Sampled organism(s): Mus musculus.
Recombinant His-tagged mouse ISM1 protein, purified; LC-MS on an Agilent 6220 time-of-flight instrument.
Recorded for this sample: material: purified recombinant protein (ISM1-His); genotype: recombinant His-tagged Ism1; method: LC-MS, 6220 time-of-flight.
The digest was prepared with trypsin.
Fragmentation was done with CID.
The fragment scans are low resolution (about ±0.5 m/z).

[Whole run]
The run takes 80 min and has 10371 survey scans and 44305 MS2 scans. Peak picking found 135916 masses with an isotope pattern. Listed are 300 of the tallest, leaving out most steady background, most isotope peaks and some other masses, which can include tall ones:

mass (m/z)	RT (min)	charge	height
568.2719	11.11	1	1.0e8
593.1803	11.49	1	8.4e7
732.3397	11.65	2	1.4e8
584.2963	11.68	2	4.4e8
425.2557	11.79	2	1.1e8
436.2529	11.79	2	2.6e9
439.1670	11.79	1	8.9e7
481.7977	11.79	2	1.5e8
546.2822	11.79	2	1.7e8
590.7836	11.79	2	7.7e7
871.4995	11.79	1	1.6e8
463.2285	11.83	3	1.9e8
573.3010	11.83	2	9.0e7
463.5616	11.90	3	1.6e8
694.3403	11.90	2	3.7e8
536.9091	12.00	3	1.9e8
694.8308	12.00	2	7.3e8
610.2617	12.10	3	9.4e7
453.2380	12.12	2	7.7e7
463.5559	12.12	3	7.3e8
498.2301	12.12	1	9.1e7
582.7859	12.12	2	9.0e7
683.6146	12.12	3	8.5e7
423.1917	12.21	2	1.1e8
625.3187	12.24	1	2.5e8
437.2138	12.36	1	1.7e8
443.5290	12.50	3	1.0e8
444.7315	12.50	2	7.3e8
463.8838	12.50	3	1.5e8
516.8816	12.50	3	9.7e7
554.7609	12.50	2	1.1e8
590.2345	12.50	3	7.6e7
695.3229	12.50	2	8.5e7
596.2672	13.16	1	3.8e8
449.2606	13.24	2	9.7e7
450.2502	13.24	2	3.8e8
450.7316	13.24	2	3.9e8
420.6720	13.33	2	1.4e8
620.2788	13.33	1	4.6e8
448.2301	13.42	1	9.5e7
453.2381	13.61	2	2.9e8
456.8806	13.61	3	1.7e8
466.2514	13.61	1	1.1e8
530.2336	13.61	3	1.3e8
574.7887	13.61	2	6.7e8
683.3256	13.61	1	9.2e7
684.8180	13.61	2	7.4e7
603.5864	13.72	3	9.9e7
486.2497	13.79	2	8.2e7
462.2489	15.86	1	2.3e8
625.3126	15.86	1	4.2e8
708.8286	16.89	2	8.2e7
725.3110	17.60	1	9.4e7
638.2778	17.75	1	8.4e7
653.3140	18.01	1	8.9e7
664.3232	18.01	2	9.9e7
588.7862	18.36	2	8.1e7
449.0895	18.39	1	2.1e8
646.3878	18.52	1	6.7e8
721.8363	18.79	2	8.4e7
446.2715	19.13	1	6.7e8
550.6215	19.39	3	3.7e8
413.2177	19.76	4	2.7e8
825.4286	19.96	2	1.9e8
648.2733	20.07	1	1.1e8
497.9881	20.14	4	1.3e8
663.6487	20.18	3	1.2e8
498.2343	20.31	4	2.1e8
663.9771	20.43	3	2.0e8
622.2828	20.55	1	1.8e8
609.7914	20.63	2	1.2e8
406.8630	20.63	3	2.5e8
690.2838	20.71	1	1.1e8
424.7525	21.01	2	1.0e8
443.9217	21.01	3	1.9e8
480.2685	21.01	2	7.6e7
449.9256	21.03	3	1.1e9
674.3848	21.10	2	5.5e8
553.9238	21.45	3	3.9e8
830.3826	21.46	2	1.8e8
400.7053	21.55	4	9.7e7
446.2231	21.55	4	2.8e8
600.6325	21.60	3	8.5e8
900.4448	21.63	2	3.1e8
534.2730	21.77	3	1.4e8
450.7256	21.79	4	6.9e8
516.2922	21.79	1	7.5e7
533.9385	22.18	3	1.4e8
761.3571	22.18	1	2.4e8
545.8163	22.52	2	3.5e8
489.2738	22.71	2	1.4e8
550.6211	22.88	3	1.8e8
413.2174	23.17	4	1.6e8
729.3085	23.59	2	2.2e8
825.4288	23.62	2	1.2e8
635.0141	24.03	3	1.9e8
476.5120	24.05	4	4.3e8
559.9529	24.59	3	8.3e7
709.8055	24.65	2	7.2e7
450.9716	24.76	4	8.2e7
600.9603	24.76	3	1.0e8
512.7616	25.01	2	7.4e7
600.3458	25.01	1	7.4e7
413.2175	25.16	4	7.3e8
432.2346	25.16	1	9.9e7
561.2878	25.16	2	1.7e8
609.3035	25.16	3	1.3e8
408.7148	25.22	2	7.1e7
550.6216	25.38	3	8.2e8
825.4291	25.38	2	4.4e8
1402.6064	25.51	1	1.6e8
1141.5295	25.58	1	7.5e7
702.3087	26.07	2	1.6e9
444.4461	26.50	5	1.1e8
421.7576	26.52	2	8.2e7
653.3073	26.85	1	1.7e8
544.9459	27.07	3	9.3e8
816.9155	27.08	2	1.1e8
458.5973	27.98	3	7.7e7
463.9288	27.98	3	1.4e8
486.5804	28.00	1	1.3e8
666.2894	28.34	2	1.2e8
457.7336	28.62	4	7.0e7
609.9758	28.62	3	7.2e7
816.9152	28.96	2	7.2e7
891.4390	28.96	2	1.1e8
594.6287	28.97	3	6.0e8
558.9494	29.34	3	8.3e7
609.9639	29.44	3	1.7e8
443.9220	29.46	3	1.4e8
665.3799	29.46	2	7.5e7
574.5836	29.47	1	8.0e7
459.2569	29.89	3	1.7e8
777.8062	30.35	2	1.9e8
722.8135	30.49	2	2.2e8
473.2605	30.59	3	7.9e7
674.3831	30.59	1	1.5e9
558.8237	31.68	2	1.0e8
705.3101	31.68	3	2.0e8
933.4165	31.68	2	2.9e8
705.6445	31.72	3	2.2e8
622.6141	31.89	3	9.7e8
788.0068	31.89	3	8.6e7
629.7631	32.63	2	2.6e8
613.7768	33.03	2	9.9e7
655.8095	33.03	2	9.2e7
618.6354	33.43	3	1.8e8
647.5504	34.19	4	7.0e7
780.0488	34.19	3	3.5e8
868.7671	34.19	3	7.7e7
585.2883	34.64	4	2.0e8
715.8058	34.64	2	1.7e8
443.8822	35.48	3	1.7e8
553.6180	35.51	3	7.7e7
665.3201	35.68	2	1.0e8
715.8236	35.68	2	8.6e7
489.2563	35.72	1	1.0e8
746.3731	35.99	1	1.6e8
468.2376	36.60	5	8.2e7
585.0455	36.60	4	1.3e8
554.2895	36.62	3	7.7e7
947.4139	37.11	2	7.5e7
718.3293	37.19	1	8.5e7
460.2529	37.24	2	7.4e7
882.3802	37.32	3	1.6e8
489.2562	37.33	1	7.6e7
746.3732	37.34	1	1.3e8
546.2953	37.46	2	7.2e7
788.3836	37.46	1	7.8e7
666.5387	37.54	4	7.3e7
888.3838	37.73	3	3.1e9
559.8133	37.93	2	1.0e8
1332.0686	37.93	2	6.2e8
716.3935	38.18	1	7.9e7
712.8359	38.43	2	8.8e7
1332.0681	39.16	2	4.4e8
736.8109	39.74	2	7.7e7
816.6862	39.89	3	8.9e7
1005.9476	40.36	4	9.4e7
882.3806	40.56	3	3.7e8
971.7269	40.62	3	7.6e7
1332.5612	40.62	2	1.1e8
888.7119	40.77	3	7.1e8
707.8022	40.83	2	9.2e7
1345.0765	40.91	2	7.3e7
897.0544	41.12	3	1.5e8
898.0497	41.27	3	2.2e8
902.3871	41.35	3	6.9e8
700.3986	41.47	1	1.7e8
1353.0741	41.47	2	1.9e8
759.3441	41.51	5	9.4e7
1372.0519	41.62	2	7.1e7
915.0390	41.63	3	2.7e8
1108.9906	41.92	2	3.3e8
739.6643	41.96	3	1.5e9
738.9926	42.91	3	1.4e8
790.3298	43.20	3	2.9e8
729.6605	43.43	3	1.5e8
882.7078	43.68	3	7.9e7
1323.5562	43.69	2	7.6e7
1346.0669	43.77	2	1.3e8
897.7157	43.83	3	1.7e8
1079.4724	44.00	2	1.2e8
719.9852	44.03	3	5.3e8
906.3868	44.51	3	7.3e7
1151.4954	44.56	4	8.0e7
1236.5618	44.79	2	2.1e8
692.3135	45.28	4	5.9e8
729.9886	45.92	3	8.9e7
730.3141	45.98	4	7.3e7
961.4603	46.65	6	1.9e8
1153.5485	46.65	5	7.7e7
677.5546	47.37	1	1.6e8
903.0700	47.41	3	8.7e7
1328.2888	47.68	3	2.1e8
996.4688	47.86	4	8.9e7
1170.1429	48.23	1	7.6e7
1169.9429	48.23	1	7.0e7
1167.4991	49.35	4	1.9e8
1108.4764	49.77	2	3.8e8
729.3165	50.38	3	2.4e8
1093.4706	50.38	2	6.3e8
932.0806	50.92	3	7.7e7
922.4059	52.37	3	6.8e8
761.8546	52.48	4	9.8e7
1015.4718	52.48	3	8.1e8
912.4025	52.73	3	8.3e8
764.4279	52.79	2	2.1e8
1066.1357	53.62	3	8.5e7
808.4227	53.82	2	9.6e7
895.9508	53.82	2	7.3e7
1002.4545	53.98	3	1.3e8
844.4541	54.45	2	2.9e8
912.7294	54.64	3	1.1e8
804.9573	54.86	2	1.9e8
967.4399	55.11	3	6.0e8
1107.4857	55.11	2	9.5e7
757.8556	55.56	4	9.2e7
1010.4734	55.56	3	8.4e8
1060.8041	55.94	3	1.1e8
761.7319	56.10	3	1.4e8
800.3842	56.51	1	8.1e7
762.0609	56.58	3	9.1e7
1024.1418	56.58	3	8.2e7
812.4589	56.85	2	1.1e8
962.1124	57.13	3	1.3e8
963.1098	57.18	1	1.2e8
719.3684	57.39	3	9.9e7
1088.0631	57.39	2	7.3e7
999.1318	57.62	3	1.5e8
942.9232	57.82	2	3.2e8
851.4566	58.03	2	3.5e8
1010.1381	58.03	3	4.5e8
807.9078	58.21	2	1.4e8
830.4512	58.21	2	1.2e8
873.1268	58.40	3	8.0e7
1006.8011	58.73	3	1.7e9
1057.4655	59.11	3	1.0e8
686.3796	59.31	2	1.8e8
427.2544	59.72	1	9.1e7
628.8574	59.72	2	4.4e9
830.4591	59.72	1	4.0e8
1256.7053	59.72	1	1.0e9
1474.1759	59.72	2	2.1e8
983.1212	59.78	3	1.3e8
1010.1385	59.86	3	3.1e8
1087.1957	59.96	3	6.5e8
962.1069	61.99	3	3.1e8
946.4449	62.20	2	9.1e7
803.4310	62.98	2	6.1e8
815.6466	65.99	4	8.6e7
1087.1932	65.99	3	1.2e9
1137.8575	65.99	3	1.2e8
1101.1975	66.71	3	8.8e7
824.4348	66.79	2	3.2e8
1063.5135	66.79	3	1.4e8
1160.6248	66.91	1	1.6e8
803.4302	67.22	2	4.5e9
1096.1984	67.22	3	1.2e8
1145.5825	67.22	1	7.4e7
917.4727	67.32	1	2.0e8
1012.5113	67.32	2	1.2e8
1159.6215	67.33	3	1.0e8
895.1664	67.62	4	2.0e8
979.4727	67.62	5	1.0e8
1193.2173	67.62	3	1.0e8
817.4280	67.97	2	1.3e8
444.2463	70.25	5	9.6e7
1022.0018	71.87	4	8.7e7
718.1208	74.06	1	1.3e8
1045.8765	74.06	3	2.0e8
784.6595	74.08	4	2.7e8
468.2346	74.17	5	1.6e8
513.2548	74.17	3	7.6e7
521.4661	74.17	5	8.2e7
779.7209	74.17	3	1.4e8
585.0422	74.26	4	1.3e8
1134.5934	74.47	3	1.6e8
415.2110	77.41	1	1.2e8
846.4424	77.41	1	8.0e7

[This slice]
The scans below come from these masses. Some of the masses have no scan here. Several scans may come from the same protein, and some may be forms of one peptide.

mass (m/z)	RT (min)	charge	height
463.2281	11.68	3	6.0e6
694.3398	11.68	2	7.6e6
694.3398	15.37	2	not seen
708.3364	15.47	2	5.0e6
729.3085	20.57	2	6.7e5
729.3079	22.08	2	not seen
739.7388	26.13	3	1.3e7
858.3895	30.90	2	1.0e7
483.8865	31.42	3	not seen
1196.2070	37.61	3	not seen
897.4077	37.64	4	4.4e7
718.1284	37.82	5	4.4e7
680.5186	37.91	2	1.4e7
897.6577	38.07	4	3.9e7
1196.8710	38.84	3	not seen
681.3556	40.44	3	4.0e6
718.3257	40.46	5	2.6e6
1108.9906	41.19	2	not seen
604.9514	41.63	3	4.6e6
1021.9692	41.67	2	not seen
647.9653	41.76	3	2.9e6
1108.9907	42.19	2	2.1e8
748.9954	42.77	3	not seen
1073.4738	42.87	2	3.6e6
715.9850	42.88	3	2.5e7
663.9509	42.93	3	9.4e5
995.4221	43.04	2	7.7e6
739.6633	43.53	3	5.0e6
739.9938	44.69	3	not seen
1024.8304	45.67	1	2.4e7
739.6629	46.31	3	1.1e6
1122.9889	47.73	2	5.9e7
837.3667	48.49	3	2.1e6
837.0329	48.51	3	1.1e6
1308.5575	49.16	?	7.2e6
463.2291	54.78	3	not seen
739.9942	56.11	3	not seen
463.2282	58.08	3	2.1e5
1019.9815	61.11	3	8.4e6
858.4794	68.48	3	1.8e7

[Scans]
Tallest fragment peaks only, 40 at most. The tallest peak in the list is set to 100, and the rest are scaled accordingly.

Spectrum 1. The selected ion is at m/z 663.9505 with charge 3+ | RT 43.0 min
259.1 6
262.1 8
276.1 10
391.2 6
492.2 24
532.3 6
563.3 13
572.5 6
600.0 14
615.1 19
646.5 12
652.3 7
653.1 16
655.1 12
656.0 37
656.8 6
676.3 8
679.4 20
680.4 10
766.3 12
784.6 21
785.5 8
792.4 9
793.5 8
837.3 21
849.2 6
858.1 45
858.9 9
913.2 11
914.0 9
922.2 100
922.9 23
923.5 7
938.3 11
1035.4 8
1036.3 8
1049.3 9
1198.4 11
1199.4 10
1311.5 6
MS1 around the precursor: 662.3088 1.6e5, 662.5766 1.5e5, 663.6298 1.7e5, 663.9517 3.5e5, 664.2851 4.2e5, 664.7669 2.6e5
ID: C[+71.0371]TESPSDEDYIKQFQE
Match probability: 90%
Source protein: Isthmin-1 (Ism1, A2ATD1)
Ion assignments:
y2-NH3	259.1
y2 or b2	276.1
b4	492.2
b10(2+)	600.0
b11(2+)	656.0
b6	676.3
y5	679.4
y5 iso1	680.4
b13(2+) or y13-H2O(2+)	784.6
y6	792.4
y14(2+) or b14(2+)	858.1
b15(2+)	922.2
b9	1035.4
b10	1198.4
b11	1311.5

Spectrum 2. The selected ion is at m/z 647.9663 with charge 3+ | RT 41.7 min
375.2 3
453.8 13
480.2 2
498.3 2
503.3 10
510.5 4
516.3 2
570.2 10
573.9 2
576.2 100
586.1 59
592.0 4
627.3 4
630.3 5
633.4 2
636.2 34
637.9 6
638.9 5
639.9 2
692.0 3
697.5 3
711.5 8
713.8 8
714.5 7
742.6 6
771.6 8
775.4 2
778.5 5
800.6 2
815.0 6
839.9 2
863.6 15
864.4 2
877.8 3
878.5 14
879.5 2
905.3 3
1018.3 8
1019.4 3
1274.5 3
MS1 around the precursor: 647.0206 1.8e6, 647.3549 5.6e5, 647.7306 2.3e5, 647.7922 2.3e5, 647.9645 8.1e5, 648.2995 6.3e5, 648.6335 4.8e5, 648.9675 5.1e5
ID: ESPSDEDYIKQFQEAR
Match probability: 99%
Source protein: Isthmin-1 (Ism1, A2ATD1)
Ion assignments:
y3	375.2
y4	503.3
b5	516.3
y14-H2O(3+)	570.2
b10-H2O(2+)	573.9
y14(3+)	576.2
y9(2+)	592.0
b6-H2O	627.3
b11-H2O(2+)	637.9
b12-H2O(2+)	711.5
y11(2+)	713.8
y12(2+)	771.6
b13-H2O(2+)	775.4
y6	778.5
y13(2+)	815.0
b14-H2O(2+)	839.9
y14(2+)	863.6
b8-H2O	905.3
b9-H2O	1018.3
b9-H2O iso1	1019.4
b11-H2O	1274.5

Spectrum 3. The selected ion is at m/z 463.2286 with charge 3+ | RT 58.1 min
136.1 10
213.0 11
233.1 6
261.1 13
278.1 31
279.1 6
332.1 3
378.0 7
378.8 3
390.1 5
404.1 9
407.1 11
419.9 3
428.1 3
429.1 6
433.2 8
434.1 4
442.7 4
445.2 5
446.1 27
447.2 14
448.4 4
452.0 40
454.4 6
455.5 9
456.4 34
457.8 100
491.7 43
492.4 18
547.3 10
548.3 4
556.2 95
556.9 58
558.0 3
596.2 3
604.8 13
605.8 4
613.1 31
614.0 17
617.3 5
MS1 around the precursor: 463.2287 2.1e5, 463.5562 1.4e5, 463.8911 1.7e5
ID: YNEARPPNNGQK
Match probability: 99%
Source protein: Isthmin-1 (Ism1, A2ATD1)
Ion assignments:
Imm-Y	136.1
b2-NH3	261.1
b2	278.1
y3	332.1
b3-NH3	390.1
b3	407.1
y4	446.1
y9(2+)	491.7
y10(2+)	556.2
y11(2+)	613.1
b5-NH3	617.3

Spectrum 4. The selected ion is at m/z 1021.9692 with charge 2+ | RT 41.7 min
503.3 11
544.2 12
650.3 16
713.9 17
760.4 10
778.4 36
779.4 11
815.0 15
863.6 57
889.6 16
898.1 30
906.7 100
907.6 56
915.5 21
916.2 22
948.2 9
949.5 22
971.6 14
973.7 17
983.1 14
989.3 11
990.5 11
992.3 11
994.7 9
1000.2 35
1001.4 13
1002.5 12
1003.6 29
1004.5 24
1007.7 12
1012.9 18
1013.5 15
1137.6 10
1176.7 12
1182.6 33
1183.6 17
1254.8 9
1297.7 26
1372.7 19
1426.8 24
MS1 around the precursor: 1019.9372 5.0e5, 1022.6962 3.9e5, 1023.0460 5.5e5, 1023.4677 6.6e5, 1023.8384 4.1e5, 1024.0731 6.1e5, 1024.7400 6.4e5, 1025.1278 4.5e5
Relative to scan 2, the neutral mass is about 101.05 Da heavier. The peaks in common include that scan's y4, y6, y11(2+), y13(2+) and y14(2+).
ID: TESPSDEDYIKQFQEAR
Match probability: 99%
Source protein: Isthmin-1 (Ism1, A2ATD1)
Ion assignments:
y4	503.3
y5	650.3
y11(2+)	713.9
y6-H2O	760.4
y6	778.4
y6 iso1	779.4
y13(2+)	815.0
y14(2+)	863.6
y15-H2O(2+)	898.1
y15(2+) or y7	906.7
y16(2+)	971.6
parent-H2O(2+)	1012.9
b10	1137.6
y9	1182.6
y9 iso1	1183.6
y10	1297.7
y11	1426.8

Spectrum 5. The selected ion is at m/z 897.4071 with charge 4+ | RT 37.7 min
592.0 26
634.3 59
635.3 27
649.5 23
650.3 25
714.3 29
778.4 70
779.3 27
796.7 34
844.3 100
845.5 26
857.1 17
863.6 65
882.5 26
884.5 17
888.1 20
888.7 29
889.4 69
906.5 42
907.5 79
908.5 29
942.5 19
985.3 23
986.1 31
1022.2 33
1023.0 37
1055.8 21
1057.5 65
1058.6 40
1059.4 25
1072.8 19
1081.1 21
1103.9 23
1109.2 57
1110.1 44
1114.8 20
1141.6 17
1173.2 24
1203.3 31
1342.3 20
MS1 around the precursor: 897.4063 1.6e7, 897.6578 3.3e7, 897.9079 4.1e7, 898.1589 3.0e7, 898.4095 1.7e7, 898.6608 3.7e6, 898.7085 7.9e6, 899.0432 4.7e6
Against scan 4, this peptide measures about 1543.68 Da heavier. The peaks in common include that scan's y5, y6 and y14(2+).
ID: YNEARPPNN[+0.9840]GQKC[+71.0371]TESPSDEDYIKQFQEAR
Match probability: 70%
Other candidates: YN[+0.9840]EARPPNNGQKC[+71.0371]TESPSDEDYIKQFQEAR - 5%; YNEARPPN[+0.9840]NGQKC[+71.0371]TESPSDEDYIKQFQEAR - 5%; anything else - 20%
Same sequence; the site is what is uncertain.
Source protein: Isthmin-1 (Ism1, A2ATD1), if the peptide is right
Ion assignments, taking the likeliest candidate:
y9(2+)	592.0
b5	634.3
b5 iso1	635.3
y10(2+)	649.5
y5	650.3
b6-NH3 or y11(2+)	714.3
y6	778.4
y6 iso1	779.3
y21(3+)	844.3
b22(3+)	857.1
y14(2+)	863.6
y22(3+)	882.5
b15(2+)	888.1
y7	906.5
b8	942.5
y25(3+)	985.3
y17(2+)	1022.2
b9	1057.5
b9 iso1	1058.6
b19(2+)	1081.1
y28(3+)	1103.9
y18(2+)	1109.2
y19(2+)	1173.2
b21(2+)	1203.3

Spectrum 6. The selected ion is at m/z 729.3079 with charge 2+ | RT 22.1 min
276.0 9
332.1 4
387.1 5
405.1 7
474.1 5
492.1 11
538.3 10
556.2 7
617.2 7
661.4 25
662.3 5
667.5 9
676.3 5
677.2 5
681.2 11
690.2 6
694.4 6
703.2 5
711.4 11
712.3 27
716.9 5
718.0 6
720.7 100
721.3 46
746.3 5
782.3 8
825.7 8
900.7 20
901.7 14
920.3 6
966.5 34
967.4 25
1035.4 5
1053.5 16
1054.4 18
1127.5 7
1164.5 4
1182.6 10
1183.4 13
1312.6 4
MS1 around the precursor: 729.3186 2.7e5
Against scan 1, this peptide measures about 532.23 Da lighter. Recurring here: scan 1's b4, b6 and b9.
ID: C[+71.0371]TESPSDEDYIK
Match probability: 90%
Source protein: Isthmin-1 (Ism1, A2ATD1)
Ion assignments:
b2	276.0
b3-H2O	387.1
b3	405.1
b4-H2O	474.1
b4	492.1
y4	538.3
y5	667.5
b6	676.3
parent-H2O(2+)	720.7
y6	782.3
b8	920.3
y8	966.5
y8 iso1	967.4
b9	1035.4
y9	1053.5
y10-H2O	1164.5
y10	1182.6

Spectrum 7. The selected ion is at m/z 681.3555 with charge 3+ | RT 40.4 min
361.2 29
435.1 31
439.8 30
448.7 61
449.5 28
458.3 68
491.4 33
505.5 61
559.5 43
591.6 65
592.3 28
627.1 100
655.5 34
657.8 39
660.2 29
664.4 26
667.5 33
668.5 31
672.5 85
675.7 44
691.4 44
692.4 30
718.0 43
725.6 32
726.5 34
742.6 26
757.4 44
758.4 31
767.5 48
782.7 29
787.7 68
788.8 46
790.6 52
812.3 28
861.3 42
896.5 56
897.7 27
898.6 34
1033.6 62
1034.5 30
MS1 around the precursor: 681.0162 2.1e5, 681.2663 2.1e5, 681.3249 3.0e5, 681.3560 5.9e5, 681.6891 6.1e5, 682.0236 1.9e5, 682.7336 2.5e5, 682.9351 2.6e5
ID: IC[+71.0371]RDLSHIGDAVVISC[+71.0371]AK
Match probability: 90%
Source protein: Proliferating cell nuclear antigen (Pcna, P17918)
Ion assignments:
b8(2+)	505.5
b4	559.5
b10(2+)	591.6
y5	592.3
b11(2+)	627.1
b5	672.5
parent-H2O(3+)	675.7
y6	691.4
y14(2+)	742.6
b14(2+)	782.7
y7	790.6
y8	861.3
b7	896.5
b7 iso1	897.7
y10	1033.6
y10 iso1	1034.5

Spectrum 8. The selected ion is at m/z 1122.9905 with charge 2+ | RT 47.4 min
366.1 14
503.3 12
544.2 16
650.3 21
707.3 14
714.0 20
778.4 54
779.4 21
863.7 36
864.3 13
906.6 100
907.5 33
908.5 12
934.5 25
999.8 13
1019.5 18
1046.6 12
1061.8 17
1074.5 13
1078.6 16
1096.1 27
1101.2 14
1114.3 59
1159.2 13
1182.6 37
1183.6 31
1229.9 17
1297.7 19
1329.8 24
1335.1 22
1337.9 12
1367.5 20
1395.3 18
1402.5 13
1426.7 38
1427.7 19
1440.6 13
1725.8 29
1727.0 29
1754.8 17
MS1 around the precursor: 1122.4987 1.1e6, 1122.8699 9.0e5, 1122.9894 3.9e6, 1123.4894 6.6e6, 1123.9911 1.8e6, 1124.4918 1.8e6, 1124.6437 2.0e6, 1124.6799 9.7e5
ID: [+27.9949]-C[+71.0371]TESPSDEDYIKQFQEAR
Match probability: 35%
Other candidates: anything else - 65%
Source protein: Isthmin-1 (Ism1, A2ATD1), if the peptide is right
Ion assignments:
y4	503.3
y5	650.3
y11(2+)	714.0
y6	778.4
y6 iso1	779.4
y14(2+)	863.7
y7	906.6
y7 iso1	907.5
y8	1019.5
parent-H2O(2+)	1114.3
y9	1182.6
y9 iso1	1183.6
y10	1297.7
y11	1426.7
y11 iso1	1427.7
y14	1725.8
y14 iso1	1727.0

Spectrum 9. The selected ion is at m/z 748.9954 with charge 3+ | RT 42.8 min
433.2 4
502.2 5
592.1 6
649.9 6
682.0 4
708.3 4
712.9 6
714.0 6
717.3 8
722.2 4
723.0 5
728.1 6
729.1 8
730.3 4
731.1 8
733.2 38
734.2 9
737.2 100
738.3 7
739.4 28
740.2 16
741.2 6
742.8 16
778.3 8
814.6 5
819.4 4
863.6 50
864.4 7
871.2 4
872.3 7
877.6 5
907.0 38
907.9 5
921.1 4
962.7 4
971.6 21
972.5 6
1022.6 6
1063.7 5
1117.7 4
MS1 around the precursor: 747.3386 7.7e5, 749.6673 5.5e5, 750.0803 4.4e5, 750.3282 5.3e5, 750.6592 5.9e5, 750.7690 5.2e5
ID: [+27.9949]-C[+71.0371]TESPSDEDYIKQFQEAR
Match probability: 40%
Other candidates: anything else - 60%
Source protein: Isthmin-1 (Ism1, A2ATD1), if the peptide is right
Ion assignments:
b3	433.2
b4-H2O	502.2
y9(2+)	592.1
y11(2+)	714.0
y6	778.3
b7	819.4
y14(2+)	863.6
y15(2+)	907.0
y16(2+)	971.6

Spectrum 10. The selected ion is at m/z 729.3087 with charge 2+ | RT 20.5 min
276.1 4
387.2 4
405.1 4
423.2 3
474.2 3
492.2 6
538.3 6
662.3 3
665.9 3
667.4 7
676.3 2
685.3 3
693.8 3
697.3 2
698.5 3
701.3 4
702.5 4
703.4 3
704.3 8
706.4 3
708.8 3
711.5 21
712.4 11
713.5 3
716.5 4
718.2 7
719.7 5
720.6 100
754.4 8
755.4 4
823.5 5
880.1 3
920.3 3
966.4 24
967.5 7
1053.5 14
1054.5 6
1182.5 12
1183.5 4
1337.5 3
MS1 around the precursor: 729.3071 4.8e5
The same precursor as scan 6, but 2 min earlier. Shared peaks include that scan's b4, b6, b8, y4, y5, y8, y9 and y10.
ID: C[+71.0371]TESPSDEDYIK
Match probability: 90%
Source protein: Isthmin-1 (Ism1, A2ATD1)
Ion assignments:
b2	276.1
b3-H2O	387.2
b3	405.1
y3	423.2
b4-H2O	474.2
b4	492.2
y4	538.3
y5	667.4
b6	676.3
parent-H2O(2+)	720.6
b8	920.3
y8	966.4
y8 iso1	967.5
y9	1053.5
y9 iso1	1054.5
y10	1182.5
y10 iso1	1183.5

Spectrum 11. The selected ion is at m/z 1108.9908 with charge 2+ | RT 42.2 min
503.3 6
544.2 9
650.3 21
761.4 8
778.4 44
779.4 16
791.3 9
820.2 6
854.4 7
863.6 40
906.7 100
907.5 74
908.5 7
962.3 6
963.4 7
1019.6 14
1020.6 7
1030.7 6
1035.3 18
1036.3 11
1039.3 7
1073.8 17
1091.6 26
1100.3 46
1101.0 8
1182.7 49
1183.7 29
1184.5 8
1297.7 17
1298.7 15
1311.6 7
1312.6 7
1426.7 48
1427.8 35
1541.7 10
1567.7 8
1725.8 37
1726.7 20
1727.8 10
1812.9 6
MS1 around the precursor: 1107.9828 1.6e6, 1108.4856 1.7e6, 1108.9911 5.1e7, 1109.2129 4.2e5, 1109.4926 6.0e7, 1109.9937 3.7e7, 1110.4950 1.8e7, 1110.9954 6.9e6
Relative to scan 1, the neutral mass is about 227.14 Da heavier. Shared peaks include that scan's b9 and b11. Moved by the same mass: that scan's y6 to 1019.6 (y8 here).
ID: C[+71.0371]TESPSDEDYIKQFQEAR
Match probability: 90%
Source protein: Isthmin-1 (Ism1, A2ATD1)
Ion assignments:
y4	503.3
y5	650.3
y6-NH3	761.4
y6	778.4
y6 iso1	779.4
b7	791.3
y14-H2O(2+)	854.4
y14(2+)	863.6
y7 or y15(2+)	906.7
y8	1019.6
y8 iso1	1020.6
b9	1035.3
b9 iso1	1036.3
parent-H2O(2+)	1100.3
parent-NH3(2+)	1101.0
y9	1182.7
y9 iso1	1183.7
y10	1297.7
y10 iso1	1298.7
b11	1311.6
b11 iso1	1312.6
y11	1426.7
y11 iso1	1427.8
y12	1541.7
b13	1567.7
y14	1725.8
y14 iso1	1726.7
y15	1812.9

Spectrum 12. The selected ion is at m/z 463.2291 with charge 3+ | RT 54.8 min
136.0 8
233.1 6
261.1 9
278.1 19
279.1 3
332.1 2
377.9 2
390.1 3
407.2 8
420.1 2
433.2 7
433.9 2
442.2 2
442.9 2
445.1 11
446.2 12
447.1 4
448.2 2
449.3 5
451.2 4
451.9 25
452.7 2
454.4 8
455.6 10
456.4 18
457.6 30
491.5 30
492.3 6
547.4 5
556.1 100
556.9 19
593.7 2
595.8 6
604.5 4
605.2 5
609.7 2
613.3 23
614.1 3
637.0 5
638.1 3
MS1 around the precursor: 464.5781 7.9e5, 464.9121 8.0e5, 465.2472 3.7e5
Same precursor as scan 3, but 3 min earlier. The peaks in common include scan 3's b2, b3, y3, y4, y9(2+), y10(2+) and y11(2+).
ID: YNEARPPNNGQK
Match probability: 99%
Source protein: Isthmin-1 (Ism1, A2ATD1)
Ion assignments:
Imm-Y	136.0
b2-NH3	261.1
b2	278.1
y3	332.1
b3-NH3	390.1
b3	407.2
y4	446.2
y4 iso1	447.1
y8(2+)	455.6
parent-H2O(3+)	457.6
y9(2+)	491.5
y10(2+)	556.1
y11(2+)	613.3

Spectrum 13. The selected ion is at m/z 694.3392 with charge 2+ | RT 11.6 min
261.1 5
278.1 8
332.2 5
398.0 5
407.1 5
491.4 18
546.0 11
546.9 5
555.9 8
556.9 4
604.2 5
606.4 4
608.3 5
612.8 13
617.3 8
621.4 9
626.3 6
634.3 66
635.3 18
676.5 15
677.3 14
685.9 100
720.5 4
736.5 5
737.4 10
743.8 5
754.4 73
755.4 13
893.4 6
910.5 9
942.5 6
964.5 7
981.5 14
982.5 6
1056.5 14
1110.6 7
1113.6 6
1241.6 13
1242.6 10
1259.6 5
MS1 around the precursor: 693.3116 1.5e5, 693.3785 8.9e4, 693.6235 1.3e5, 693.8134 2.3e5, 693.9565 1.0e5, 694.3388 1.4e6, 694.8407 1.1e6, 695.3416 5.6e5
Same neutral mass as scan 3, at another charge, but 47 min earlier. The peaks in common include that scan's b2, b3, y3, y9(2+), y10(2+) and y11(2+).
ID: YNEARPPNNGQK
Match probability: 99%
Source protein: Isthmin-1 (Ism1, A2ATD1)
Ion assignments:
b2-NH3	261.1
b2	278.1
y3	332.2
b3	407.1
y9(2+)	491.4
y10(2+)	555.9
a5	606.4
y11(2+)	612.8
b5-NH3	617.3
b11(2+)	621.4
b5	634.3
b5 iso1	635.3
y7-H2O	736.5
y7-NH3	737.4
y7	754.4
y7 iso1	755.4
y8-NH3	893.4
y8	910.5
b8	942.5
y9-NH3	964.5
y9	981.5
y9 iso1	982.5
b9	1056.5
y10	1110.6
b10	1113.6
b11	1241.6
b11 iso1	1242.6

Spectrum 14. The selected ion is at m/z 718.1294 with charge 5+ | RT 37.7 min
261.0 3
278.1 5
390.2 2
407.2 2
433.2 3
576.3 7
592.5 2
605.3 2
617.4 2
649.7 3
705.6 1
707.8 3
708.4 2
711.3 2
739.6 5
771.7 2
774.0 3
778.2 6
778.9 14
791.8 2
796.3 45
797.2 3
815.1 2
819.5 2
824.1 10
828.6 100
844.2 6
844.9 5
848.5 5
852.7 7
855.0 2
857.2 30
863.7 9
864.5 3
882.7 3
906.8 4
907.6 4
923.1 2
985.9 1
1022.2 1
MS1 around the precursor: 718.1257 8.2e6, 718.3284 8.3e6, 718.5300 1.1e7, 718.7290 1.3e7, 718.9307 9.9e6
ID: YNEARPPNN[+0.9840]GQKC[+71.0371]TESPSDEDYIKQFQEAR
Match probability: 40%
Other candidates: YNEARPPNNGQKC[+71.0371]TESPSDEDYIKQFQ[+0.9840]EAR - 15%; YNEARPPNNGQKC[+71.0371]TESPSDEDYIKQ[+0.9840]FQEAR - 10%; YNEARPPN[+0.9840]NGQKC[+71.0371]TESPSDEDYIKQFQEAR - 10%; anything else - 25%
Same sequence; the site is what is uncertain.
Source protein: Isthmin-1 (Ism1, A2ATD1), if the peptide is right
Ion assignments, taking the likeliest candidate:
b2	278.1
b3	407.2
y10(2+)	649.7
y6	778.9
b7	828.6
b22(3+)	857.2
y14(2+)	863.7
y22(3+)	882.7
y7	906.8

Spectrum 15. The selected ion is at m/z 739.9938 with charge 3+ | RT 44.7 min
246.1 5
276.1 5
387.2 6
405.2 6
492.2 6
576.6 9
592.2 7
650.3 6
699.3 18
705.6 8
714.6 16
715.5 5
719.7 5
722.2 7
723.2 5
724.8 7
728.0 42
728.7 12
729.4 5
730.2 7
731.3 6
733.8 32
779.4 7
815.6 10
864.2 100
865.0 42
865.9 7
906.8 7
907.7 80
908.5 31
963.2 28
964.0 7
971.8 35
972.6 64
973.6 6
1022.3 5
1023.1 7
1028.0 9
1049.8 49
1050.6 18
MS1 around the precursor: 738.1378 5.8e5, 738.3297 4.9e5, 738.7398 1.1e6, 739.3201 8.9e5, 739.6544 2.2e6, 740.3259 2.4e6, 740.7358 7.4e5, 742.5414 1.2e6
Compared with scan 10, the neutral mass is about 760.36 Da heavier. Shared peaks include scan 10's b2, b3 and b4.
ID: C[+71.0371]TESPSDEDYIKQ[+0.9840]FQEAR
Match probability: 65%
Other candidates: C[+71.0371]TESPSDEDYIKQFQ[+0.9840]EAR - 20%; anything else - 15%
Same sequence; the site is what is uncertain.
Source protein: Isthmin-1 (Ism1, A2ATD1)
Ion assignments, taking the likeliest candidate:
y2	246.1
b2	276.1
b3-H2O	387.2
b3	405.2
b4	492.2
y14(3+)	576.6
y5	650.3
y11-H2O(2+)	705.6
y11(2+)	714.6
y6	779.4
y13(2+)	815.6
y14(2+)	864.2
y15(2+) or y7	907.7
y16-H2O(2+)	963.2
y16(2+)	971.8

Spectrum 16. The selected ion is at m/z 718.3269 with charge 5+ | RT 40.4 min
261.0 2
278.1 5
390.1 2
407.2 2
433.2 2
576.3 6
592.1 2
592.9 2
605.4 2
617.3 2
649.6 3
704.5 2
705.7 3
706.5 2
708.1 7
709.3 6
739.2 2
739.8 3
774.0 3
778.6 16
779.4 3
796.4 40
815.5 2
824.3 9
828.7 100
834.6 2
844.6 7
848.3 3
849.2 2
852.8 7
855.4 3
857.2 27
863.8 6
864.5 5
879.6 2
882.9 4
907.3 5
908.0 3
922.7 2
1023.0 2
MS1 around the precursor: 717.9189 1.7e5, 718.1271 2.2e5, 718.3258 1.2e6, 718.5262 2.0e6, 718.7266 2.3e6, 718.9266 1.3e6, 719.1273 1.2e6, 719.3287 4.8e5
ID: YNEARPPNNGQKC[+71.0371]TESPSDEDYIKQFQ[+0.9840]EAR picked at isotope +1
Match probability: 30%
Other candidates: YNEARPPNNGQKC[+71.0371]TESPSDEDYIKQ[+0.9840]FQEAR picked at isotope +1 - 25%; YNEARPPNN[+0.9840]GQKC[+71.0371]TESPSDEDYIKQFQEAR picked at isotope +1 - 10%; anything else - 35%
Source protein: Isthmin-1 (Ism1, A2ATD1), if the peptide is right
Ion assignments, taking the likeliest candidate:
b2-NH3	261.0
b2	278.1
b3	407.2
b5-NH3	617.3
y6	779.4
b21-H2O(3+) or b21-NH3(3+)	796.4
y13(2+)	815.5
b7	828.7

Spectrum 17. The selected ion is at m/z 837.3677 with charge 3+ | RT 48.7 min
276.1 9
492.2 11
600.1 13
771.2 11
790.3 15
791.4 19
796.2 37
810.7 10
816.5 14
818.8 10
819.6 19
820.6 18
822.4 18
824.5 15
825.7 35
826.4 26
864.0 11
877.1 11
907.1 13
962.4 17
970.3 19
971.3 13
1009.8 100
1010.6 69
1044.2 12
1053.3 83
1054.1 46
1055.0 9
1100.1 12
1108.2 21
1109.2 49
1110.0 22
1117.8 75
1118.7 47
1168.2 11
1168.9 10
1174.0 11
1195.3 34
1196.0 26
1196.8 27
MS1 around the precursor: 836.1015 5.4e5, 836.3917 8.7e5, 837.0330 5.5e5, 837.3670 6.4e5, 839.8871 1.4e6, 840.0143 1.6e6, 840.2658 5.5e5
ID: C[+71.0371]TESPSDEDYIKQFQEAREY picked at isotope +1
Match probability: 60%
Other candidates: anything else - 40%
Source protein: Isthmin-1 (Ism1, A2ATD1), if the peptide is right
Ion assignments:
b2	276.1
b4	492.2
b10(2+) or y9(2+)	600.1
b7	791.4
y16(2+)	1009.8
y17(2+)	1053.3
b18(2+)	1100.1
y18(2+)	1117.8
y19(2+)	1168.2

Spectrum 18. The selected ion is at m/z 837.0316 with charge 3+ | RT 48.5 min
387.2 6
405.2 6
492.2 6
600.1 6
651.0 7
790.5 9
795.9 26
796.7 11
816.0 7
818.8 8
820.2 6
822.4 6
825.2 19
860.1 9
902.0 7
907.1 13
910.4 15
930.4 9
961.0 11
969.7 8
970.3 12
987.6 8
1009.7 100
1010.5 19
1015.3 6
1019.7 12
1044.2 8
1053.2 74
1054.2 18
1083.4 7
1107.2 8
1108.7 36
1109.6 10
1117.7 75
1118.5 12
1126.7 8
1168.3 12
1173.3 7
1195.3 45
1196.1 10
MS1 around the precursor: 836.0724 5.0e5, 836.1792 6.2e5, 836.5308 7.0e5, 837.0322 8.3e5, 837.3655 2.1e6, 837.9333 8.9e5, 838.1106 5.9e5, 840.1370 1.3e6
ID: C[+71.0371]TESPSDEDYIKQFQEAREY
Match probability: 90%
Source protein: Isthmin-1 (Ism1, A2ATD1)
Ion assignments:
b3-H2O	387.2
b3	405.2
b4	492.2
y13(2+)	860.1
y15(2+)	961.0
y16(2+)	1009.7
y17-H2O(2+)	1044.2
y17(2+)	1053.2
y18-H2O(2+)	1108.7
y18(2+)	1117.7
y19(2+)	1168.3

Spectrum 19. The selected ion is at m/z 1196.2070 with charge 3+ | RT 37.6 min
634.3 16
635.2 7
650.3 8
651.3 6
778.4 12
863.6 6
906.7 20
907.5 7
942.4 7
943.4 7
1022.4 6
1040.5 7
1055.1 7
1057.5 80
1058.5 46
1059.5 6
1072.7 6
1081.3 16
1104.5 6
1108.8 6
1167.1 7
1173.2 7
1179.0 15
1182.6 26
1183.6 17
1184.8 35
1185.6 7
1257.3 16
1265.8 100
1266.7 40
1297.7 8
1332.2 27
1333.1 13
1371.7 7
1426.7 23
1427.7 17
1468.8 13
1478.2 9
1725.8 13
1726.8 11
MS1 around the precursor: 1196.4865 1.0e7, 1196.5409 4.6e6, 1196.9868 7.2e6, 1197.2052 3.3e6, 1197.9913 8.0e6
Against scan 11, the neutral mass is about 1369.63 Da heavier. Shared peaks include that scan's y5, y6, y9, y10, y11, y14 and y14(2+).
ID: YNEARPPNN[+0.9840]GQKC[+71.0371]TESPSDEDYIKQFQEAR
Match probability: 80%
Other candidates: anything else - 20%
Source protein: Isthmin-1 (Ism1, A2ATD1), if the peptide is right
Ion assignments:
b5	634.3
b5 iso1	635.2
y5	650.3
y6	778.4
y14(2+)	863.6
y7 or y15(2+)	906.7
b8	942.4
b9-NH3	1040.5
b9	1057.5
b9 iso1	1058.5
b19(2+)	1081.3
y19(2+)	1173.2
y9	1182.6
y9 iso1	1183.6
y21(2+)	1265.8
y10	1297.7
b23-H2O(2+)	1332.2
y11	1426.7
y11 iso1	1427.7
y14	1725.8
y14 iso1	1726.8

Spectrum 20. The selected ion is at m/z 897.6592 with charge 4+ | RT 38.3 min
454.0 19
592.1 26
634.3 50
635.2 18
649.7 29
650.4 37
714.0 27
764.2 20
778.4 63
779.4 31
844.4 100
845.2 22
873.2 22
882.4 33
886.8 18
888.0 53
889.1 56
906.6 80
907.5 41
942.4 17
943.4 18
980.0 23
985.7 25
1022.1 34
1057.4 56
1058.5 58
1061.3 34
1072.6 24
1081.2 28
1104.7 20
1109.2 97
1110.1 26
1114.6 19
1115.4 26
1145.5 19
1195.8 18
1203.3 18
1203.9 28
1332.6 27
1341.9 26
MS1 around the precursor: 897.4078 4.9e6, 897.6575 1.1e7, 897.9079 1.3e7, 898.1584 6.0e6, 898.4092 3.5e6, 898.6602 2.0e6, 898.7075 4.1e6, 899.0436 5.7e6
ID: YNEARPPNN[+0.9840]GQKC[+71.0371]TESPSDEDYIKQFQEAR picked at isotope +1
Match probability: 60%
Other candidates: YNEARPPN[+0.9840]NGQKC[+71.0371]TESPSDEDYIKQFQEAR picked at isotope +1 - 15%; YN[+0.9840]EARPPNNGQKC[+71.0371]TESPSDEDYIKQFQEAR picked at isotope +1 - 10%
Source protein: Isthmin-1 (Ism1, A2ATD1)
Ion assignments, taking the likeliest candidate:
y7(2+)	454.0
y9(2+)	592.1
b5	634.3
b5 iso1	635.2
y5	650.4
y11(2+)	714.0
y6	778.4
y6 iso1	779.4
y21(3+)	844.4
y22(3+)	882.4
b15(2+)	888.0
y7	906.6
y7 iso1	907.5
b8	942.4
b17(2+) or b25(3+)	980.0
y17(2+)	1022.1
b9	1057.4
y27(3+)	1061.3
b19(2+)	1081.2
y18(2+)	1109.2
b10	1114.6
b20(2+)	1145.5
b21(2+)	1203.3

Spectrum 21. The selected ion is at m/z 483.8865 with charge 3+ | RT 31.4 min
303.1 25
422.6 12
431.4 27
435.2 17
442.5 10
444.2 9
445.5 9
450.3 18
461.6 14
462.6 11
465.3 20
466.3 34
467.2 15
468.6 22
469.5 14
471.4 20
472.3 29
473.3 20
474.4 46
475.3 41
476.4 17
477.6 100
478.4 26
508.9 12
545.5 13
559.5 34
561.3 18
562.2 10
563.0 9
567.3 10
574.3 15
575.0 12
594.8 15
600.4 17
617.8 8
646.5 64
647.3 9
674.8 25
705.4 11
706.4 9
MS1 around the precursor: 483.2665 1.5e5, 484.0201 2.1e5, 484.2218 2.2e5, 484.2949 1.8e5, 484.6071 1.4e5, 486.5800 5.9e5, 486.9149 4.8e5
ID: TGC[+71.0371]TFPEKPDFH
Match probability: 90%
Source protein: Adenosine kinase (Adk, P55264)
Ion assignments:
y2	303.1
y7(2+)	435.2
y8(2+)	508.9
y9(2+)	559.5
b10(2+)	574.3
y10(2+)	646.5
y11(2+)	674.8

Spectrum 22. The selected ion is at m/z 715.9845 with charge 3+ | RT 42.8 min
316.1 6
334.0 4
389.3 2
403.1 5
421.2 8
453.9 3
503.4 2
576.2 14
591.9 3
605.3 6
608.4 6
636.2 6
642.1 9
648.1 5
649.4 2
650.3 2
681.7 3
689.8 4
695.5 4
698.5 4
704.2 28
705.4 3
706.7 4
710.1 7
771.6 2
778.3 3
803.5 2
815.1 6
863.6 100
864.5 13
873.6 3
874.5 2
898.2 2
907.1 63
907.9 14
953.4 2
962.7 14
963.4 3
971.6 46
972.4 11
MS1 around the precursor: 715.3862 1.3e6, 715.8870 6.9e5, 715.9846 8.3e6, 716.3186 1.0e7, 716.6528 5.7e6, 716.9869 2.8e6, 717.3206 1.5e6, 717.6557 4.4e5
Compared with scan 11, the neutral mass is about 71.04 Da lighter. The peaks in common include that scan's y4, y5, y6 and y14(2+).
ID: CTESPSDEDYIKQFQEAR
Match probability: 90%
Source protein: Isthmin-1 (Ism1, A2ATD1)
Ion assignments:
b3-H2O	316.1
b3	334.0
b4-H2O	403.1
b4	421.2
y4	503.4
y14(3+)	576.2
y9(2+)	591.9
b6	605.3
y16-H2O(3+)	642.1
y10(2+)	649.4
y5	650.3
y12(2+)	771.6
y6	778.3
y13(2+)	815.1
y14(2+)	863.6
y15(2+)	907.1
y16-H2O(2+)	962.7
y16(2+)	971.6

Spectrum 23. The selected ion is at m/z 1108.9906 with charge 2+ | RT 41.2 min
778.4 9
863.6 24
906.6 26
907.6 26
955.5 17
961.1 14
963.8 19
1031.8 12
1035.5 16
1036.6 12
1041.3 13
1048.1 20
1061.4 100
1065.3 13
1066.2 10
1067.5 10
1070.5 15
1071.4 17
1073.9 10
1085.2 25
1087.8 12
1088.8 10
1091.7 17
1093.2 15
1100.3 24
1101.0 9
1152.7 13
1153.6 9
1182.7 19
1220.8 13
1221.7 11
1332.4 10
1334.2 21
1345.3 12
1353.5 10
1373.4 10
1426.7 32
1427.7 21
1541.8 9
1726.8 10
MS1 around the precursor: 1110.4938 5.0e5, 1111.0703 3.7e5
The same precursor as scan 11. Shared peaks include scan 11's b9, y6, y9, y11, y12 and y14(2+).
ID: C[+71.0371]TESPSDEDYIKQFQEAR
Match probability: 90%
Source protein: Isthmin-1 (Ism1, A2ATD1)
Ion assignments:
y6	778.4
y14(2+)	863.6
y7	906.6
b9	1035.5
b9 iso1	1036.6
parent-H2O(2+)	1100.3
y9	1182.7
y11	1426.7
y11 iso1	1427.7
y12	1541.8

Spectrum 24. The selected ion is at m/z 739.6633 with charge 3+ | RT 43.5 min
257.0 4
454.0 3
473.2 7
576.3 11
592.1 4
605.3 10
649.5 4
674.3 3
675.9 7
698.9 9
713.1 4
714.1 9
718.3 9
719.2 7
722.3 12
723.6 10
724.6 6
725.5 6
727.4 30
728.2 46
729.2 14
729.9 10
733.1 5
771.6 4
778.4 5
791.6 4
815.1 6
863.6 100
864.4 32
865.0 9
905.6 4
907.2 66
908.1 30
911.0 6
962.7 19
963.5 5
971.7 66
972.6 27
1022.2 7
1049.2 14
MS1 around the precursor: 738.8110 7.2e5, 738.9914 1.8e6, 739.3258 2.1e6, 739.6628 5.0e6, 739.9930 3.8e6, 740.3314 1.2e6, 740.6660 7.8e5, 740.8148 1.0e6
Compared with scan 22, this peptide measures about 71.04 Da heavier. Recurring here: that scan's y9(2+), y10(2+), y12(2+), y13(2+), y14(2+), y14(3+), y15(2+) and y16(2+).
ID: C[+71.0371]TESPSDEDYIKQFQEAR
Match probability: 90%
Source protein: Isthmin-1 (Ism1, A2ATD1)
Ion assignments:
y7(2+)	454.0
y14(3+)	576.3
y9(2+)	592.1
y15(3+)	605.3
y10(2+)	649.5
y11(2+)	714.1
y12(2+)	771.6
y6	778.4
y13(2+)	815.1
y14(2+)	863.6
y15(2+)	907.2
y16-H2O(2+)	962.7
y16(2+)	971.7

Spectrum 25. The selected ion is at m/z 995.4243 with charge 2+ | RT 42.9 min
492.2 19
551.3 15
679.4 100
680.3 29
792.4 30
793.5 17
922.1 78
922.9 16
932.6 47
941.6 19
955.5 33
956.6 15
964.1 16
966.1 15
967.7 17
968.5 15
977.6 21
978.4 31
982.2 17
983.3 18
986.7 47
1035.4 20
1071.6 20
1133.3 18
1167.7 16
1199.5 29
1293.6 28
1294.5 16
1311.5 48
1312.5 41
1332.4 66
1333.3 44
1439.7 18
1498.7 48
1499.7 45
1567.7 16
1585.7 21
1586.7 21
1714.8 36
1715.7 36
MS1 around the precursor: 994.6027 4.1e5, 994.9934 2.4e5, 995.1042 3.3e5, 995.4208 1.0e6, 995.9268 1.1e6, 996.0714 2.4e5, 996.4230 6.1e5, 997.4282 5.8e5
The same neutral mass as scan 1, in a different charge state and at about the same time. The peaks in common include that scan's b4, b9, b11, b15(2+), y5 and y6.
ID: C[+71.0371]TESPSDEDYIKQFQE
Match probability: 90%
Source protein: Isthmin-1 (Ism1, A2ATD1)
Ion assignments:
b4	492.2
y4	551.3
y5	679.4
y5 iso1	680.3
y6	792.4
b15(2+)	922.1
y7	955.5
y7 iso1	956.6
parent-H2O(2+)	986.7
b9	1035.4
y9	1199.5
b11-H2O	1293.6
b11-H2O iso1	1294.5
b11	1311.5
b11 iso1	1312.5
b12	1439.7
y12	1498.7
y12 iso1	1499.7
b13	1567.7
y13	1585.7
y13 iso1	1586.7
y14	1714.8
y14 iso1	1715.7

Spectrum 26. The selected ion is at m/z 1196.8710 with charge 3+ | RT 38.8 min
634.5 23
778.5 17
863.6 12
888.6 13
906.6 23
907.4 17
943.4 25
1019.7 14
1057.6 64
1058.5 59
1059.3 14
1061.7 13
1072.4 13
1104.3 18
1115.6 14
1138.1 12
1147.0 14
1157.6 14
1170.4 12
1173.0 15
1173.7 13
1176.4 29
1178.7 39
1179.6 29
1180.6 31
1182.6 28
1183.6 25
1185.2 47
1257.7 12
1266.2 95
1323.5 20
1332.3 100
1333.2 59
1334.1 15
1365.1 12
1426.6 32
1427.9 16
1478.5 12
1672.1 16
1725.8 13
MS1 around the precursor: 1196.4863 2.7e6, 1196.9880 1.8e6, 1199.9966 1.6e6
ID: YNEARPPNN[+0.9840]GQKC[+71.0371]TESPSDEDYIKQFQEAR picked at isotope +2
Match probability: 65%
Other candidates: YNEARPPN[+0.9840]NGQKC[+71.0371]TESPSDEDYIKQFQEAR picked at isotope +2 - 10%; YN[+0.9840]EARPPNNGQKC[+71.0371]TESPSDEDYIKQFQEAR picked at isotope +2 - 5%; YNEARPPNNGQ[+0.9840]KC[+71.0371]TESPSDEDYIKQFQEAR picked at isotope +2 - 5%
Source protein: Isthmin-1 (Ism1, A2ATD1)
Ion assignments, taking the likeliest candidate:
b5	634.5
y6	778.5
y14(2+)	863.6
y7	906.6
y15(2+)	907.4
y8	1019.7
b9	1057.6
y28(3+)	1104.3
y19(2+)	1173.0
y9	1182.6
y9 iso1	1183.6
y22(2+)	1323.5
b23-H2O(2+)	1332.3
y11	1426.6
y14	1725.8

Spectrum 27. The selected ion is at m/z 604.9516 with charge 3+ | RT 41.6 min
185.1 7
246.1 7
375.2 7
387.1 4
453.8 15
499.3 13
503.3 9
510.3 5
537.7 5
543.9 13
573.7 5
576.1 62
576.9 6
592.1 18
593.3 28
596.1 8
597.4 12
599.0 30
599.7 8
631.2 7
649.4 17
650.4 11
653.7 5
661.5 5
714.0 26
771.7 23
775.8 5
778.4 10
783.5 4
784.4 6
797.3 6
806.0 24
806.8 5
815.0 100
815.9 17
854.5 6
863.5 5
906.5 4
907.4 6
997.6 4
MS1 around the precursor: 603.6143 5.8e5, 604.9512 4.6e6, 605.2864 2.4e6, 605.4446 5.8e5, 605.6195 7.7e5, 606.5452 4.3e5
Relative to scan 2, the neutral mass is about 129.04 Da lighter. The peaks in common include that scan's y4, y6, y9(2+), y11(2+), y12(2+), y13(2+), y14(2+) and y14(3+). Moved by the same mass: that scan's b5 to 387.1 (b4 here).
ID: SPSDEDYIKQFQEAR
Match probability: 99%
Source protein: Isthmin-1 (Ism1, A2ATD1)
Ion assignments:
b2	185.1
y2	246.1
y3	375.2
b4	387.1
y7(2+)	453.8
y4	503.3
y8(2+)	510.3
y13(3+)	543.9
y14(3+)	576.1
y9(2+)	592.1
parent-H2O(3+)	599.0
b6	631.2
y10(2+)	649.4
y11(2+)	714.0
y12(2+)	771.7
y6	778.4
b13(2+)	784.4
y13-H2O(2+)	806.0
y13(2+)	815.0
y14-H2O(2+)	854.5
y14(2+)	863.5
y7	906.5
b8	907.4

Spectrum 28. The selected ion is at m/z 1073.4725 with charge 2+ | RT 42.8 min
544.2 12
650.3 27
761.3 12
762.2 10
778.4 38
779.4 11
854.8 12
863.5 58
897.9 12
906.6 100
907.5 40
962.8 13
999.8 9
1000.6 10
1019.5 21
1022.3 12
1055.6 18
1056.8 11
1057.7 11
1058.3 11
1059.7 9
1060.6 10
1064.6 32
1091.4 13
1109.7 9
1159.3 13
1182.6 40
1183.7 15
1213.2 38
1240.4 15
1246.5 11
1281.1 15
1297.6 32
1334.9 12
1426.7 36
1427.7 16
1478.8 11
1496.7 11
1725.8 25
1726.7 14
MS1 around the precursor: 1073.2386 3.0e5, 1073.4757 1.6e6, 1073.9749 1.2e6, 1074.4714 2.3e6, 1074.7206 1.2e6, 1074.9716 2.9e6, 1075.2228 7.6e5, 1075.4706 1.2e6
The same neutral mass as scan 22, in a different charge state and at about the same time. The peaks in common include that scan's y5, y6 and y14(2+).
ID: CTESPSDEDYIKQFQEAR
Match probability: 90%
Source protein: Isthmin-1 (Ism1, A2ATD1)
Ion assignments:
y5	650.3
y6-NH3	761.3
y6	778.4
y6 iso1	779.4
y14(2+)	863.5
y15-H2O(2+)	897.9
y7 or y15(2+)	906.6
y8	1019.5
parent-H2O(2+)	1064.6
y9	1182.6
y9 iso1	1183.7
b11	1240.4
y10	1297.6
y11	1426.7
y11 iso1	1427.7
b13	1496.7
y14	1725.8
y14 iso1	1726.7

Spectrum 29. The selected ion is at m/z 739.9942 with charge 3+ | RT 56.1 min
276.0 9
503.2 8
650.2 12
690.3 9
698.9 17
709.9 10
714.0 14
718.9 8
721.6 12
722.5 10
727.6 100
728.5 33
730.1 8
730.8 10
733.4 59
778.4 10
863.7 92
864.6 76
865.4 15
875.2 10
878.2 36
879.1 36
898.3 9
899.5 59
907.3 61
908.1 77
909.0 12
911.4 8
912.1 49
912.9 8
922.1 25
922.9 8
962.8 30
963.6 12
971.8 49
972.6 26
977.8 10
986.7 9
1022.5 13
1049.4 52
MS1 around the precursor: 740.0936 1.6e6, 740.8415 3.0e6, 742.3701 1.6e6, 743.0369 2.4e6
ID: C[+71.0371]TESPSDEDYIKQFQEAR picked at isotope +1
Match probability: 30%
Other candidates: C[+71.0371]TESPSDEDYIKQ[+0.9840]FQEAR - 25%; anything else - 45%
Either deamidation, or the instrument picked a heavier isotope.
Source protein: Isthmin-1 (Ism1, A2ATD1), if the peptide is right
Ion assignments, taking the likeliest candidate:
b2	276.0
y4	503.2
y5	650.2
y11(2+)	714.0
y6	778.4
y14(2+)	863.7
y15(2+)	907.3
b15(2+)	922.1
y16(2+)	971.8
b16(2+)	986.7

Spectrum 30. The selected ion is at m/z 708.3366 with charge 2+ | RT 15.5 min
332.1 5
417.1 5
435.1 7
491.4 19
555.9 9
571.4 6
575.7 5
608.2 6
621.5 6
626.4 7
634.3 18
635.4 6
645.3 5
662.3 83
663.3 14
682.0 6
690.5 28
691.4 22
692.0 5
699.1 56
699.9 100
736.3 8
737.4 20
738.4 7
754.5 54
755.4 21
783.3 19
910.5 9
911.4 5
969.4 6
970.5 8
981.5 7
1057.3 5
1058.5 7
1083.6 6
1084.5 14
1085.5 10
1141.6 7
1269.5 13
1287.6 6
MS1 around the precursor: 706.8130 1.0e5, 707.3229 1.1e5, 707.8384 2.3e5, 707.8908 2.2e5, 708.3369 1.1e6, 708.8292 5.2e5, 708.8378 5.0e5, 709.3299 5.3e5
Compared with scan 12, this peptide measures about 27.99 Da heavier. The peaks in common include scan 12's y3, y9(2+) and y10(2+). Shifted by that mass: scan 12's b3 to 435.1.
ID: [Formyl]-YNEARPPNNGQK
Match probability: 85%
Other candidates: anything else - 15%
Source protein: Isthmin-1 (Ism1, A2ATD1)
Ion assignments:
y3	332.1
b3-H2O	417.1
b3	435.1
y9(2+)	491.4
y10(2+)	555.9
b10(2+)	571.4
a5	634.3
b5-NH3	645.3
b5	662.3
b5 iso1	663.3
parent-H2O(2+)	699.1
y7-H2O	736.3
y7-NH3	737.4
y7-NH3 iso1	738.4
y7	754.5
y7 iso1	755.4
y8	910.5
y8 iso1	911.4
b8	970.5
y9	981.5
b9	1084.5
b9 iso1	1085.5
b10	1141.6
b11	1269.5

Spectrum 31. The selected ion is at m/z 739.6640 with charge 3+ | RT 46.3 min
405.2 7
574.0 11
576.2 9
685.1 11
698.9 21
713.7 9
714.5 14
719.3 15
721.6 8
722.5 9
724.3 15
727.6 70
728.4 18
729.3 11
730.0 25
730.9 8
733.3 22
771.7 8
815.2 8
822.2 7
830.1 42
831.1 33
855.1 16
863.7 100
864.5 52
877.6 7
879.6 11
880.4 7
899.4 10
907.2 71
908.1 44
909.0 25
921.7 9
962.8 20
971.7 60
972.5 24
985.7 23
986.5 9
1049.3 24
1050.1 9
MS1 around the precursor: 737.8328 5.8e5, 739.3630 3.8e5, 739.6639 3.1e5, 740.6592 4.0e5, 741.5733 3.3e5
The same precursor as scan 24, but 3 min later. The peaks in common include scan 24's y12(2+), y13(2+), y14(2+), y14(3+), y15(2+) and y16(2+).
ID: C[+71.0371]TESPSDEDYIKQFQEAR
Match probability: 90%
Source protein: Isthmin-1 (Ism1, A2ATD1)
Ion assignments:
b3	405.2
y14(3+)	576.2
y12(2+)	771.7
y13(2+)	815.2
y14(2+)	863.7
y15(2+)	907.2
y16(2+)	971.7

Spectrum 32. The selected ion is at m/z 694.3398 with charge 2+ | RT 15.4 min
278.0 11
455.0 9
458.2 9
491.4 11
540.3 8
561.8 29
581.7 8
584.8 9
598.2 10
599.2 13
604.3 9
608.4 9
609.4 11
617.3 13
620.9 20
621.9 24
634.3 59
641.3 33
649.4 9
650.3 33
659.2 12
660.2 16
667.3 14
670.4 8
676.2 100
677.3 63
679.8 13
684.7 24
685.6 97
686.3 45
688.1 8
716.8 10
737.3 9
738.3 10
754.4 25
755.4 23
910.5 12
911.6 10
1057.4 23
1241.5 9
The same precursor as scan 13, but 4 min later. The peaks in common include scan 13's b2, b5, b11, y7, y8 and y9(2+).
ID: YNEARPPNNGQK
Match probability: 90%
Source protein: Isthmin-1 (Ism1, A2ATD1)
Ion assignments:
b2	278.0
y9(2+)	491.4
b5-NH3	617.3
b5	634.3
parent-H2O(2+)	685.6
parent-NH3(2+)	686.3
y7-NH3	737.3
y7	754.4
y8	910.5
b11	1241.5

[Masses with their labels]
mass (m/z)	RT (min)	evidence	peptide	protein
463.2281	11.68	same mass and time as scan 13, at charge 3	YNEARPPNNGQK	Ism1
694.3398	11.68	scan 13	YNEARPPNNGQK	Ism1
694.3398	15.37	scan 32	YNEARPPNNGQK	Ism1
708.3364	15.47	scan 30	[Formyl]-YNEARPPNNGQK	Ism1
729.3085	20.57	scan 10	C[+71.0371]TESPSDEDYIK	Ism1
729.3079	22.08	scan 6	C[+71.0371]TESPSDEDYIK	Ism1
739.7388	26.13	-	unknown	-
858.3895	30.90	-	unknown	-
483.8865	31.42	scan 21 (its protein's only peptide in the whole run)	TGC[+71.0371]TFPEKPDFH	Adk (rests on one peptide)
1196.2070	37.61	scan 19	YNEARPPNN[+0.9840]GQKC[+71.0371]TESPSDEDYIKQFQEAR (uncertain)	Ism1, if the peptide is right
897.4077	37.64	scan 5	YNEARPPNN[+0.9840]GQKC[+71.0371]TESPSDEDYIKQFQEAR (uncertain)	Ism1, if the peptide is right
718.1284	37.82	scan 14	YNEARPPNN[+0.9840]GQKC[+71.0371]TESPSDEDYIKQFQEAR (only a guess)	Ism1, if the peptide is right
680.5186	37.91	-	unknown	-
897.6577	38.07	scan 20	YNEARPPNN[+0.9840]GQKC[+71.0371]TESPSDEDYIKQFQEAR picked at isotope +1 (uncertain)	Ism1
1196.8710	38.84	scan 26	YNEARPPNN[+0.9840]GQKC[+71.0371]TESPSDEDYIKQFQEAR picked at isotope +2 (uncertain)	Ism1
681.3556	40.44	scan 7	IC[+71.0371]RDLSHIGDAVVISC[+71.0371]AK	Pcna
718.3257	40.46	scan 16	YNEARPPNNGQKC[+71.0371]TESPSDEDYIKQFQ[+0.9840]EAR picked at isotope +1 (only a guess)	Ism1, if the peptide is right
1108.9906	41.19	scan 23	C[+71.0371]TESPSDEDYIKQFQEAR	Ism1
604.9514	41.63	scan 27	SPSDEDYIKQFQEAR	Ism1
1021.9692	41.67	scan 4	TESPSDEDYIKQFQEAR	Ism1
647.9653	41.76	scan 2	ESPSDEDYIKQFQEAR	Ism1
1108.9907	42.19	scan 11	C[+71.0371]TESPSDEDYIKQFQEAR	Ism1
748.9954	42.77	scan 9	[+27.9949]-C[+71.0371]TESPSDEDYIKQFQEAR (only a guess)	Ism1, if the peptide is right
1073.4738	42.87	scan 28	CTESPSDEDYIKQFQEAR	Ism1
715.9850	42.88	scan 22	CTESPSDEDYIKQFQEAR	Ism1
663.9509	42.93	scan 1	C[+71.0371]TESPSDEDYIKQFQE	Ism1
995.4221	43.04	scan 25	C[+71.0371]TESPSDEDYIKQFQE	Ism1
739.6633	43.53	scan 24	C[+71.0371]TESPSDEDYIKQFQEAR	Ism1
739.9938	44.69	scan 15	C[+71.0371]TESPSDEDYIKQ[+0.9840]FQEAR (site uncertain)	Ism1
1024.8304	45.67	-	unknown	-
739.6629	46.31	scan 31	C[+71.0371]TESPSDEDYIKQFQEAR	Ism1
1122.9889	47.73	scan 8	[+27.9949]-C[+71.0371]TESPSDEDYIKQFQEAR (only a guess)	Ism1, if the peptide is right
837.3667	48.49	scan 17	C[+71.0371]TESPSDEDYIKQFQEAREY picked at isotope +1 (uncertain)	Ism1, if the peptide is right
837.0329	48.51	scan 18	C[+71.0371]TESPSDEDYIKQFQEAREY	Ism1
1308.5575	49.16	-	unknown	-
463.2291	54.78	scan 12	YNEARPPNNGQK	Ism1
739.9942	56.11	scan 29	C[+71.0371]TESPSDEDYIKQFQEAR picked at isotope +1 (only a guess)	Ism1, if the peptide is right
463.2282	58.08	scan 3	YNEARPPNNGQK	Ism1
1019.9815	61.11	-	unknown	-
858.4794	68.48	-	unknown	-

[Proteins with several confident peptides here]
- Scans 1, 2, 3, 4, 6, 10, 11, 12, 13, 15, 18, 20, 22, 23, 24, 25, 26, 27, 28, 30, 31 and 32: 9 peptides of Isthmin-1 (Ism1, A2ATD1). These scans cover residues 423-454 of its 454 residues. Scans 5, 8, 9, 14, 16, 17, 19 and 29 may belong here too.